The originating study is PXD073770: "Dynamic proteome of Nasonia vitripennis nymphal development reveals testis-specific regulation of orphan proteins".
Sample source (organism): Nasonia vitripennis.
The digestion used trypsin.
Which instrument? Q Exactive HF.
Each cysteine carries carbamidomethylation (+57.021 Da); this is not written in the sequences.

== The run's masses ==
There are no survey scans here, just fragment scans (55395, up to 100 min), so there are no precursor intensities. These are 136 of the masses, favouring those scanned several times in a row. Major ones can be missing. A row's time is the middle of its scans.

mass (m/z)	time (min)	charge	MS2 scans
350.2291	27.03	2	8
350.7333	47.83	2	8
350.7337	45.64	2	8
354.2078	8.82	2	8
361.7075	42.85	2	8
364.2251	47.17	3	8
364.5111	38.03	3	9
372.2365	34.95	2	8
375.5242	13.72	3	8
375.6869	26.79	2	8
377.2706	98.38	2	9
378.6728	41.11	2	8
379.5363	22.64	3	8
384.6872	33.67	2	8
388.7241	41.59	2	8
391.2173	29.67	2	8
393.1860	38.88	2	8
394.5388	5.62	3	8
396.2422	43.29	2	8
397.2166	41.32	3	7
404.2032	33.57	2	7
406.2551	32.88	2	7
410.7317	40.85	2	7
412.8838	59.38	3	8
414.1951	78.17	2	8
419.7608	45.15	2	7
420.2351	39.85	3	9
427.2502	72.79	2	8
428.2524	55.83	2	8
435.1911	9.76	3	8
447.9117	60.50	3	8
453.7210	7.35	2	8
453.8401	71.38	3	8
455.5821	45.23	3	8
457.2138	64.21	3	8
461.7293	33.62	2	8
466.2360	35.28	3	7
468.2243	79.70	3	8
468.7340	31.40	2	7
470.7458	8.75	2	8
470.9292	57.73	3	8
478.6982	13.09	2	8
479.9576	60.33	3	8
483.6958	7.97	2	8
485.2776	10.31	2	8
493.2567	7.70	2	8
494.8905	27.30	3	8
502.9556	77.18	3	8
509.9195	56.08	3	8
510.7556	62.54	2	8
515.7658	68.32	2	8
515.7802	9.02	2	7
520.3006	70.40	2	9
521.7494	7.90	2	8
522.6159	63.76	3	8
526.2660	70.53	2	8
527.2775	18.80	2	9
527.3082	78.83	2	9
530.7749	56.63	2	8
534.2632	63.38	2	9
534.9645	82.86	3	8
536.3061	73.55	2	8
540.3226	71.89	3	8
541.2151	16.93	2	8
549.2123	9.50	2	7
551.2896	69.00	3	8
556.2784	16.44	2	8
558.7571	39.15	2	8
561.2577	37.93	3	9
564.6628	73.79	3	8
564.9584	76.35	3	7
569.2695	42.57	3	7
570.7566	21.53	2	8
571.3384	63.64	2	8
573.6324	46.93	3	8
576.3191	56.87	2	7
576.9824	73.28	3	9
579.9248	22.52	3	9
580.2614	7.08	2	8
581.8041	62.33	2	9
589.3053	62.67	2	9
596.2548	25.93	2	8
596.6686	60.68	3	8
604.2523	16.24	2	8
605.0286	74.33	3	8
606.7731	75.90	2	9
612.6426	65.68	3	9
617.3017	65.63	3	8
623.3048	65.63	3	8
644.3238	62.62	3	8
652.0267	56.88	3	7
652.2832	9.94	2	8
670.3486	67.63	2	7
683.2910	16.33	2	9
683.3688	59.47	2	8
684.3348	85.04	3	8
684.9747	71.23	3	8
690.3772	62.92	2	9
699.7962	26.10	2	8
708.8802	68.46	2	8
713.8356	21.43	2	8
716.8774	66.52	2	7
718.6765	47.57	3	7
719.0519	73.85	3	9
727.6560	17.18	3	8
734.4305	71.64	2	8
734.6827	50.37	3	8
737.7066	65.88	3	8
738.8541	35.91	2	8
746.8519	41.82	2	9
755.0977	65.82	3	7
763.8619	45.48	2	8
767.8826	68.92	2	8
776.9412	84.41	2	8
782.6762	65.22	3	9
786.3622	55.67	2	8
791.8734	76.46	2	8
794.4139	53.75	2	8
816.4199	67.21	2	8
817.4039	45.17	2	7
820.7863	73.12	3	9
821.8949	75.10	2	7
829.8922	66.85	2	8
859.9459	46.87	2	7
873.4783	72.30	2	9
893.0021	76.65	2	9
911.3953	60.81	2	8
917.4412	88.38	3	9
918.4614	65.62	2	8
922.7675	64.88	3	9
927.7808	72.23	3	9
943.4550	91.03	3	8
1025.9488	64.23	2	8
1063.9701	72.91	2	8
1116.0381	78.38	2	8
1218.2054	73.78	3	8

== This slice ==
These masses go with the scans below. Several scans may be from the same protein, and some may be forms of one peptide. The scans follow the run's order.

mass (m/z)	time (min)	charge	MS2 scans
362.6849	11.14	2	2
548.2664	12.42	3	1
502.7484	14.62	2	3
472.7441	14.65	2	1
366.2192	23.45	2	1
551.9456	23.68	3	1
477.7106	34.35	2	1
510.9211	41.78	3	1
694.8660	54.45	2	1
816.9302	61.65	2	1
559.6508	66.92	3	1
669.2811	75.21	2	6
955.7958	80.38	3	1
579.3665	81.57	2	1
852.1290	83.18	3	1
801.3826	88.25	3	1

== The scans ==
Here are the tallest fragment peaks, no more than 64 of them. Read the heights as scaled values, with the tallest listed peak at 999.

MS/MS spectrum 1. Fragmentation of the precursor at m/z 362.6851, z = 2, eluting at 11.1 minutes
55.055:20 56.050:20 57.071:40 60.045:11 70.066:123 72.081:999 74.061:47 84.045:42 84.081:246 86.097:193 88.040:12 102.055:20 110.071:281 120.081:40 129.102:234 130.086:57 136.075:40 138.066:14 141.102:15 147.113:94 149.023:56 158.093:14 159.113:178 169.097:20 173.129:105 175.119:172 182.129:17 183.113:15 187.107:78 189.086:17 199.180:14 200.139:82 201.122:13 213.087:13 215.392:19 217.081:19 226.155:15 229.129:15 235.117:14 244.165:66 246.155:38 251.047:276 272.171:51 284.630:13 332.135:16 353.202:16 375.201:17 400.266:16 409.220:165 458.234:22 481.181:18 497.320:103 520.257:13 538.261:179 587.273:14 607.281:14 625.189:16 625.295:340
Sequence: VSGNGYK, probability 0.75
Peak assignments:
60.045	immonium S
72.081	immonium V
84.081	immonium K-NH3
129.102	y1-H2O
130.086	y1-NH3
136.075	immonium Y
147.113	y1
159.113	a2
169.097	b2-H2O
187.107	b2
538.261	y5
607.281	y6-H2O
625.295	y6

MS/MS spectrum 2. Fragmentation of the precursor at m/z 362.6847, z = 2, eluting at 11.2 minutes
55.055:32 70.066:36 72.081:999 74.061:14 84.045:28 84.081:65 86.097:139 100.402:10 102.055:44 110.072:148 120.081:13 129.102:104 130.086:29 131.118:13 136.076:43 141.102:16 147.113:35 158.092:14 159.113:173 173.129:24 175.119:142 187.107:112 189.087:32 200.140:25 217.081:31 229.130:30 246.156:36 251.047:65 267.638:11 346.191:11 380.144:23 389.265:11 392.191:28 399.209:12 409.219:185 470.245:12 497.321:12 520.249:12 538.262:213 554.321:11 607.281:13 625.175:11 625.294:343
Sequence: VSGNGYK, probability 0.85
Peak assignments:
72.081	immonium V
84.081	immonium K-NH3
129.102	y1-H2O
130.086	y1-NH3
136.076	immonium Y
147.113	y1
159.113	a2
187.107	b2
538.262	y5
607.281	y6-H2O
625.294	y6

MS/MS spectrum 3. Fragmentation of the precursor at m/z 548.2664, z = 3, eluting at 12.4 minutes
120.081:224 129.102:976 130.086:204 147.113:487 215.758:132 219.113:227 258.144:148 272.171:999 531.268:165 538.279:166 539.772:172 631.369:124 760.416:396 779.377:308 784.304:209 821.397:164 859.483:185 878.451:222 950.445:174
Sequence: AMHNNSEVEEQVKK, probability 0.90
Peak assignments:
129.102	y1-H2O
130.086	y1-NH3
147.113	y1
538.279	y9++
631.369	y5
760.416	y6
784.304	b7
859.483	y7

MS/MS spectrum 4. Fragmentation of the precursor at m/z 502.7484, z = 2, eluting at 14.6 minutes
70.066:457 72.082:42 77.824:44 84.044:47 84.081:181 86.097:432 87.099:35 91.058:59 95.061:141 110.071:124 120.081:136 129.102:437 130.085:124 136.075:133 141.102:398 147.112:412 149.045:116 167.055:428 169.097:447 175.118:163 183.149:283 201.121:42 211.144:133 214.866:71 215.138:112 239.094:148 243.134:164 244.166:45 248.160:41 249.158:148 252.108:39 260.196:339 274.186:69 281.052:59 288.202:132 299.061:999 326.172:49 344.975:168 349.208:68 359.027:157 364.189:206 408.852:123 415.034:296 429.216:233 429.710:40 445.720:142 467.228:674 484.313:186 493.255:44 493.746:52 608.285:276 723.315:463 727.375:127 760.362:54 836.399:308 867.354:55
Sequence: APLDSGDTTK, probability 0.99
Peak assignments:
70.066	immonium P
84.081	immonium K-NH3
86.097	immonium L/I
87.099	immonium L/I 13C
129.102	y1-H2O
130.085	y1-NH3
141.102	a2
147.112	y1
169.097	b2
248.160	y2
326.172	internal PLD
349.208	y3
467.228	y9++
493.746	p-H2O++
608.285	y6
723.315	y7
836.399	y8

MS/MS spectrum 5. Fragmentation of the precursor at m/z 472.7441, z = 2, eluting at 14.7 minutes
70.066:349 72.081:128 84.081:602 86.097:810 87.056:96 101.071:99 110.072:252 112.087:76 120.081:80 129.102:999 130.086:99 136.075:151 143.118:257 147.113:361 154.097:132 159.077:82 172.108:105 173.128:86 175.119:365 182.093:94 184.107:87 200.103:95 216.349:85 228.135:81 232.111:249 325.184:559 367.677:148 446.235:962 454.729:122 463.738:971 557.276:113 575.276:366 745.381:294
Sequence: QAGIEPSSR, probability 0.98
Peak assignments:
70.066	immonium P
86.097	immonium L/I
101.071	a1
112.087	immonium R-NH3
172.108	a2
175.119	y1
182.093	b2-H2O
200.103	b2
446.235	y4
463.738	p-H2O++
557.276	y5-H2O
575.276	y5
745.381	y7

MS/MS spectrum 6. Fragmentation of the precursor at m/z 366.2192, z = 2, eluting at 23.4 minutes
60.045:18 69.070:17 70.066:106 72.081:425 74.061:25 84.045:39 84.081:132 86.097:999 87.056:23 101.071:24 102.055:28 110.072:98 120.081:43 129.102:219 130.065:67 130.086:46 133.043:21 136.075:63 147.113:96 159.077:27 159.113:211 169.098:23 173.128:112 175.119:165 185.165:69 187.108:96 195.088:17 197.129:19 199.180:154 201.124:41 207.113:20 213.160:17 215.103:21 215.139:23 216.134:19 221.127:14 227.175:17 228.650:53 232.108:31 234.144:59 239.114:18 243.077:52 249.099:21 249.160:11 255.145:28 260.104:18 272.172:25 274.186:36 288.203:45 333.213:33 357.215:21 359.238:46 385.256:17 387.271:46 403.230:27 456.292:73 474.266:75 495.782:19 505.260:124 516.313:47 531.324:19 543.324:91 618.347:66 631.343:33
Sequence: ILGDVSK, probability 0.95
Peak assignments:
60.045	immonium S
72.081	immonium V
84.081	immonium K-NH3
86.097	immonium L/I
129.102	y1-H2O
130.086	y1-NH3
147.113	y1
159.113	internal VS-CO
169.098	internal VS-H2O
187.108	internal VS
199.180	a2
215.103	internal DV
216.134	y2-H2O
227.175	b2
234.144	y2
333.213	y3
357.215	p-H2O++
505.260	y5
618.347	y6

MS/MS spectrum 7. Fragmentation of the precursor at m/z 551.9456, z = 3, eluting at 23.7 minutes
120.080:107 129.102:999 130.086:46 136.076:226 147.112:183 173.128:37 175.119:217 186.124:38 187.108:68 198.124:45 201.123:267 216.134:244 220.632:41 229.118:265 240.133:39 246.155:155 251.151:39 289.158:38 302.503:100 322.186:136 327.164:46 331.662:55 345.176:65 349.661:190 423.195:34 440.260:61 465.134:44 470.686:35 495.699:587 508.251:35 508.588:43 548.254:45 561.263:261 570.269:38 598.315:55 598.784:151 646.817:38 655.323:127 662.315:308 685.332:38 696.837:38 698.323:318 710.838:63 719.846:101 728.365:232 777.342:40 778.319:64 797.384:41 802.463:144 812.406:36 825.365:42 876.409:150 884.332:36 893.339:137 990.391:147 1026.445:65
Sequence: SKELGLDNVHGEEAR, probability 0.99
Peak assignments:
175.119	y1
198.124	b2-H2O
216.134	b2
220.632	b4-H2O++
246.155	y2
327.164	b3-H2O
345.176	b3
349.661	y6++
423.195	internal VHGE
561.263	y5
570.269	y10++
598.784	y11++
646.817	y12-NH3++
655.323	y12++
698.323	y6
710.838	y13-H2O++
719.846	y13++
797.384	y7
1026.445	y9

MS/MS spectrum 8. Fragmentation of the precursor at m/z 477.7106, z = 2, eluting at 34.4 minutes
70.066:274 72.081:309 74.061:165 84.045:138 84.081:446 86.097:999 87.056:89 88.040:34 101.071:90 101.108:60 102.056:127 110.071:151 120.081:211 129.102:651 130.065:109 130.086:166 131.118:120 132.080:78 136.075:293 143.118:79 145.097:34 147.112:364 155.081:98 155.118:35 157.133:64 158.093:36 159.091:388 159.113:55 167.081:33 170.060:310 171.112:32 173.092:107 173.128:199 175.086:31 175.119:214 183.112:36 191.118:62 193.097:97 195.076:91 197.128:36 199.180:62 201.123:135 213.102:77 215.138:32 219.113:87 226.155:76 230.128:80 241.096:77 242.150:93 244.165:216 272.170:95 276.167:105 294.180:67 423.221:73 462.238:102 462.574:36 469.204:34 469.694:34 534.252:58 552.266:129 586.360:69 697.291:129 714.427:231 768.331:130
Sequence: WACENFK, probability 0.95
Peak assignments:
84.045	immonium E-H2O
84.081	immonium K-NH3
87.056	immonium N
101.108	immonium K
102.056	immonium E
120.081	immonium F
129.102	y1-H2O
130.086	y1-NH3
147.112	y1
159.091	immonium W
230.128	a2
294.180	y2
469.204	p-NH3++
697.291	y5
768.331	y6

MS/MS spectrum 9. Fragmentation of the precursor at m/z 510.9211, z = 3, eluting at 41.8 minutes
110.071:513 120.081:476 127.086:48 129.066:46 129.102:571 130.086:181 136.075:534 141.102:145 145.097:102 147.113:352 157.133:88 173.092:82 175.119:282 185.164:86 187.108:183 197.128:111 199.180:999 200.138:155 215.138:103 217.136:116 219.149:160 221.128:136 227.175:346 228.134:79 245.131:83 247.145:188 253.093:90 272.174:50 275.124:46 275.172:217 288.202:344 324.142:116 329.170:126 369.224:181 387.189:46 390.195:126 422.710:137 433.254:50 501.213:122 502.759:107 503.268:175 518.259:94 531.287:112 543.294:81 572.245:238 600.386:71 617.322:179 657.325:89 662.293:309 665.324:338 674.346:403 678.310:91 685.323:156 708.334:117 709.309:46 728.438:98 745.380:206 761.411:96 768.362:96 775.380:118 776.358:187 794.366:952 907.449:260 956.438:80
Sequence: TFHDALTAGNLDGAK, probability 0.99
Peak assignments:
110.071	immonium H
120.081	immonium F
129.102	y1-H2O
130.086	y1-NH3
147.113	y1
200.138	y2-H2O
221.128	a2
275.172	y3
390.195	y4
501.213	b4
572.245	b5
617.322	y6
657.325	y7-NH3
674.346	y7
685.323	b6
745.380	y8
768.362	b7-H2O
Likely also present: LLEFNQEK (2+), giving b2 227.175, y4 518.259, y5 665.324, y6 794.366, y7 907.449

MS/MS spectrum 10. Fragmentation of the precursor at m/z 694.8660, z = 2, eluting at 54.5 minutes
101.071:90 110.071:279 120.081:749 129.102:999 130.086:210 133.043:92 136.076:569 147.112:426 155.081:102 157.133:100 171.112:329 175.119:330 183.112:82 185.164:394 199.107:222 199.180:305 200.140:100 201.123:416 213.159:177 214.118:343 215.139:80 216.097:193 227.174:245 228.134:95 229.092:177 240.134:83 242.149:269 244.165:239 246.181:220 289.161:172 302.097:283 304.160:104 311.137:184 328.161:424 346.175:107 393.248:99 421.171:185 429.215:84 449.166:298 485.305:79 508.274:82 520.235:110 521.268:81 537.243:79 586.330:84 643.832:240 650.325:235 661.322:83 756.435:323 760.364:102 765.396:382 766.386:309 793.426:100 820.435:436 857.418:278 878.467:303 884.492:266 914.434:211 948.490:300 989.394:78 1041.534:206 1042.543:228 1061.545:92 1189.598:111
Sequence: VNNLQGILNTM(ox)R, probability 0.90
Peak assignments:
101.071	immonium Q
175.119	y1
214.118	b2
311.137	b3-NH3
328.161	b3
537.243	y4
586.330	y5-CH4SO
650.325	y5
756.435	y7-CH4SO
820.435	y7
884.492	y8-CH4SO
948.490	y8

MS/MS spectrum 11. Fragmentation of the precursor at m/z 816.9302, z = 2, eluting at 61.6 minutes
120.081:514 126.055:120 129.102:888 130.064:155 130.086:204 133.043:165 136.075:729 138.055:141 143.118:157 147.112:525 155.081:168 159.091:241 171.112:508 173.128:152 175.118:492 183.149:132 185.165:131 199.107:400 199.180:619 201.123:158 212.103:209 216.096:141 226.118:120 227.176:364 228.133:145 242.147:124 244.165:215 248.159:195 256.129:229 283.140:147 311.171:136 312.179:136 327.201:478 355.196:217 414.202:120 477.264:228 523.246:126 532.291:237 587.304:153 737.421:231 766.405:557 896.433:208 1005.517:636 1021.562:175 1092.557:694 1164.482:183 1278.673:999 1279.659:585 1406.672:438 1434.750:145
Sequence: TPGVGEANAVFLGTATK, probability 0.99
Peak assignments:
120.081	immonium F
129.102	y1-H2O
130.086	y1-NH3
147.112	y1
171.112	a2
199.107	b2
228.133	a3
248.159	y2
256.129	b3
311.171	internal PGVG
327.201	a4
355.196	b4
477.264	y5
523.246	b6-H2O
737.421	y7
766.405	y16++
896.433	b10
1021.562	y10
1278.673	y13
1434.750	y15

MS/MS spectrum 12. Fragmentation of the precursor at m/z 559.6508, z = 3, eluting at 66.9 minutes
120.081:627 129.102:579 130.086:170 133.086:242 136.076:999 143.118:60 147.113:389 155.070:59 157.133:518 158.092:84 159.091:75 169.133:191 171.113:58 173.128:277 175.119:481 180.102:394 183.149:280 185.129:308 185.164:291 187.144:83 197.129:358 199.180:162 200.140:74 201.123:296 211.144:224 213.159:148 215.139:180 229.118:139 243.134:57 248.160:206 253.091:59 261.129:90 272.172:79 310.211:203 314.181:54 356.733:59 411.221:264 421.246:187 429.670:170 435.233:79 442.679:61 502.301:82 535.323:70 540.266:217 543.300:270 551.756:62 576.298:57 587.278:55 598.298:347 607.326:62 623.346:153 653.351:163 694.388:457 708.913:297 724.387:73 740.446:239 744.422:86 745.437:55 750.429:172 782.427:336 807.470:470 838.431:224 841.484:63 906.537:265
Sequence: IM(ox)IRPLVNALEYTK, probability 0.99
Peak assignments:
129.102	y1-H2O
130.086	y1-NH3
136.076	immonium Y
147.113	y1
197.129	b2-CH4SO
248.160	y2
261.129	b2
310.211	b3-CH4SO
314.181	b5++
411.221	y3
540.266	y4
653.351	y5
708.913	y12++
724.387	y6
740.446	b6
750.429	y13-CH4SO++
782.427	y13++
838.431	y7

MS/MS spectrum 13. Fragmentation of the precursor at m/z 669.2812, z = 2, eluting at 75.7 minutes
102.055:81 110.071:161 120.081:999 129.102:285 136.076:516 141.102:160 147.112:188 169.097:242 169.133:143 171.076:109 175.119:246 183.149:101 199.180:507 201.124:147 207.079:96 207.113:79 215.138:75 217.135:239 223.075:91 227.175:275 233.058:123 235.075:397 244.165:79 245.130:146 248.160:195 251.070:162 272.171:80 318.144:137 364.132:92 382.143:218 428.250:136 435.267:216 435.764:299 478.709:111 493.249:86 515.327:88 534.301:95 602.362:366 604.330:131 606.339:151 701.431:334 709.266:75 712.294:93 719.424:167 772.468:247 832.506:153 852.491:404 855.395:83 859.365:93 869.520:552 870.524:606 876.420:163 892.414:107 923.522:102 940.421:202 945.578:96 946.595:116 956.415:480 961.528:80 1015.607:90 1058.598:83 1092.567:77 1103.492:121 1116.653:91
Sequence: not identified
Some peaks fit a peptide that may have been co-isolated: LLIGQHGILSTPAVSNIIR (3+), giving y1 175.119, b2 227.175, y4 515.327, y5 602.362, y6 701.431, b7 719.424, y7 772.468, b8 832.506, y8 869.520

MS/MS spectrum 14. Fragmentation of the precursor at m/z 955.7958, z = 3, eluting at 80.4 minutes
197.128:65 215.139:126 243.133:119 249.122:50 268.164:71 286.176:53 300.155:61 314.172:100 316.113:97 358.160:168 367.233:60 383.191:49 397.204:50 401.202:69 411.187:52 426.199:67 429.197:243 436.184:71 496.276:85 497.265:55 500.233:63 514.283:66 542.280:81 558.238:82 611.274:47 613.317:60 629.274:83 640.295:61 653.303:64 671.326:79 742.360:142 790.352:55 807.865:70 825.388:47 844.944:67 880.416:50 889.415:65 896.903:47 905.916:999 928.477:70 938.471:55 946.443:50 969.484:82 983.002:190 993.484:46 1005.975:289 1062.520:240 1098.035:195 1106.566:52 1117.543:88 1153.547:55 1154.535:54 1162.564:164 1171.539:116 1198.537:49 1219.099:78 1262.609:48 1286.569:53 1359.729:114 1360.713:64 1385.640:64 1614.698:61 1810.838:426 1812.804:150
Sequence: IEDALEALTVPVNDVDSDRTYLCEK, probability 0.99
Peak assignments:
197.128	internal VP
215.139	a2
243.133	b2
268.164	internal ALT-H2O
286.176	internal ALT
300.155	internal DAL
314.172	internal ALE
316.113	internal EDA
358.160	b3
401.202	a4
411.187	b4-H2O
426.199	internal PVND
429.197	b4
436.184	y3
514.283	a5
542.280	b5
640.295	internal PVNDVD
671.326	b6
742.360	b7
807.865	y13++
896.903	y15-H2O++
905.916	y15++
946.443	y16-H2O++
969.484	y7
1005.975	y17++
1062.520	y18++
1098.035	y19++
1162.564	y20++
1171.539	y9
1219.099	y21++
1286.569	y10
1385.640	y11
1614.698	y13
1810.838	y15

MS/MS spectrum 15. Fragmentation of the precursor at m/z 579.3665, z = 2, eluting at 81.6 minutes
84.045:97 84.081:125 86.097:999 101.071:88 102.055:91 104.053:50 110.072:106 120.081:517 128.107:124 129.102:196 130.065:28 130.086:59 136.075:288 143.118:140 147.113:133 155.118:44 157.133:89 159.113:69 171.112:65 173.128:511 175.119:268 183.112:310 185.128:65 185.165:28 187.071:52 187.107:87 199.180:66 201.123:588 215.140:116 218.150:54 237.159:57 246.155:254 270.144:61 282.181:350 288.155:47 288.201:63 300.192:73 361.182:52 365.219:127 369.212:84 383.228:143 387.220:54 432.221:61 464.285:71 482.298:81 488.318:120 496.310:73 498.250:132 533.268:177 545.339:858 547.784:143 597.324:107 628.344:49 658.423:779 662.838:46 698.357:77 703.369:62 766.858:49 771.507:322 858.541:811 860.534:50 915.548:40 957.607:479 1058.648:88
Sequence: VTVSLLGSLIR, probability 0.99
Peak assignments:
86.097	immonium L/I
143.118	internal LG-CO
159.113	internal VS-CO
171.112	internal LG
173.128	a2
175.119	y1
183.112	b2-H2O
187.107	internal VS
201.123	b2
270.144	internal TVS-H2O
282.181	b3-H2O
288.155	internal TVS
288.201	y2
300.192	b3
369.212	b4-H2O
387.220	b4
482.298	b5-H2O
488.318	y4
545.339	y5
658.423	y6
771.507	y7
858.541	y8
957.607	y9
1058.648	y10

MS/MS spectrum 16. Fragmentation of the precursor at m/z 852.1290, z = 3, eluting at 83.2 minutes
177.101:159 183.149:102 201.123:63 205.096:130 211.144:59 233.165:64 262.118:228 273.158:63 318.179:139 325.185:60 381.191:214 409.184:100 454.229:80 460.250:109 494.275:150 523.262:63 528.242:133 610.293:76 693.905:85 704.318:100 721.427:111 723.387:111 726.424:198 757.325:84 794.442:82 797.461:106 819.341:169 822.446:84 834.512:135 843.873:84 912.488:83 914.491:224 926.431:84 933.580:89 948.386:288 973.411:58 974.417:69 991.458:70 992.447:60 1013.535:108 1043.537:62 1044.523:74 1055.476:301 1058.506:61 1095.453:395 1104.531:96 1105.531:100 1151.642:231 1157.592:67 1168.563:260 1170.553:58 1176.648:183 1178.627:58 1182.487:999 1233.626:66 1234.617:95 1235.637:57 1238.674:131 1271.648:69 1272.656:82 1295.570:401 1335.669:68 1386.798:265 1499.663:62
Sequence: ILEHM(ox)SAQEIPINEVIFNSLIK, probability 0.90
Peak assignments:
528.242	b9++
693.905	y12++
721.427	y6
834.512	y7
926.431	b8
933.580	y8
1055.476	b9
1168.563	b10
1176.648	y10
1386.798	y12
Likely also present: GFGFLSFEDEDAVDR (2+), giving b2 205.096, b3 262.118, b4 409.184, y4 460.250, y6 704.318, y7 819.341, y8 948.386, y9 1095.453, y10 1182.487, y11 1295.570, y13 1499.663

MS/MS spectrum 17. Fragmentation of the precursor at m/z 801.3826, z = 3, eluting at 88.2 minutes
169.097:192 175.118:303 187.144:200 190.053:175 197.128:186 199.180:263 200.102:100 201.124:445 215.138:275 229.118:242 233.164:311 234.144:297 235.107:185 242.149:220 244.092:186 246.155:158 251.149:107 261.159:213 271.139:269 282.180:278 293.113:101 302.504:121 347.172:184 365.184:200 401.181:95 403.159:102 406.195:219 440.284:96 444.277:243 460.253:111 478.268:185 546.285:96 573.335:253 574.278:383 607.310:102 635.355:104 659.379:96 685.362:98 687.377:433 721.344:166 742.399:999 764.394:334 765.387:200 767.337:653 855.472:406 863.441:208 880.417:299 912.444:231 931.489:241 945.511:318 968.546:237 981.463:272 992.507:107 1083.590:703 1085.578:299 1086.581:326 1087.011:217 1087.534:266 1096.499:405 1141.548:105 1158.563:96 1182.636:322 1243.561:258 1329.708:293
Sequence: LFAQLIENNDFDTLCEIMSK selected as M+1, probability 0.70; LFAQLIEN(deam)NDFDTLCEIMSK, probability 0.15; LFAQLIENN(deam)DFDTLCEIMSK, probability 0.15
Peak assignments, assuming the first:
233.164	a2
234.144	y2
261.159	b2
347.172	y3-H2O
365.184	y3
403.159	internal LCE
460.253	b4
478.268	y4
573.335	b5
607.310	y5
767.337	y6
880.417	y7
981.463	y8
1096.499	y9
1141.548	b10-NH3
1158.563	b10
1243.561	y10

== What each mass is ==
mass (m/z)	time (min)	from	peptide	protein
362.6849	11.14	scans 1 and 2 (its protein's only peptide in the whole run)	VSGNGYK	Uncharacterized protein (A0A7M7INL2) (rests on one peptide)
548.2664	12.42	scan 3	AMHNNSEVEEQVKK	Leucine-rich PPR motif-containing protein, mitochondrial (A0A7M7LV84)
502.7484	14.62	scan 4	APLDSGDTTK	Leucine-rich PPR motif-containing protein, mitochondrial (A0A7M7LV84)
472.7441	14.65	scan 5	QAGIEPSSR	Leucine-rich PPR motif-containing protein, mitochondrial (A0A7M7LV84)
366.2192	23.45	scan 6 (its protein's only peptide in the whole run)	ILGDVSK	FUN14 domain-containing protein 1 (A0A7M7QWG4) (rests on one peptide)
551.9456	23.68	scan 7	SKELGLDNVHGEEAR	Carboxypeptidase Q (A0A7M7Q179)
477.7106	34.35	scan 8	WACENFK	Leucine-rich PPR motif-containing protein, mitochondrial (A0A7M7LV84)
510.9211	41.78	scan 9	TFHDALTAGNLDGAK	Leucine-rich PPR motif-containing protein, mitochondrial (A0A7M7LV84)
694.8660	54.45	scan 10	VNNLQGILNTM(ox)R	Leucine-rich PPR motif-containing protein, mitochondrial (A0A7M7LV84)
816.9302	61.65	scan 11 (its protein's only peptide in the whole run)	TPGVGEANAVFLGTATK	pyridoxal 5'-phosphate synthase (A0A7M7QKI3) (rests on one peptide)
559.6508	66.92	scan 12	IM(ox)IRPLVNALEYTK	Leucine-rich PPR motif-containing protein, mitochondrial (A0A7M7LV84)
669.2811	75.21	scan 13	unknown	-
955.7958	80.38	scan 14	IEDALEALTVPVNDVDSDRTYLCEK	Leucine-rich PPR motif-containing protein, mitochondrial (A0A7M7LV84)
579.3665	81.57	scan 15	VTVSLLGSLIR	Leucine-rich PPR motif-containing protein, mitochondrial (A0A7M7LV84)
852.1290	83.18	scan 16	ILEHM(ox)SAQEIPINEVIFNSLIK	Leucine-rich PPR motif-containing protein, mitochondrial (A0A7M7LV84)
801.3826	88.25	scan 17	LFAQLIENNDFDTLCEIMSK selected as M+1 (uncertain)	Leucine-rich PPR motif-containing protein, mitochondrial (A0A7M7LV84)

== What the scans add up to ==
- Scans 3, 4, 5, 8, 9, 10, 12, 14, 15, 16 and 17: 11 peptides of Leucine-rich PPR motif-containing protein, mitochondrial (A0A7M7LV84). These scans cover residues 204-225, 245-253, 441-452, 528-541, 767-791, 820-840, 847-853, 1026-1040, 1096-1115 and 1173-1186 of its 1339 residues.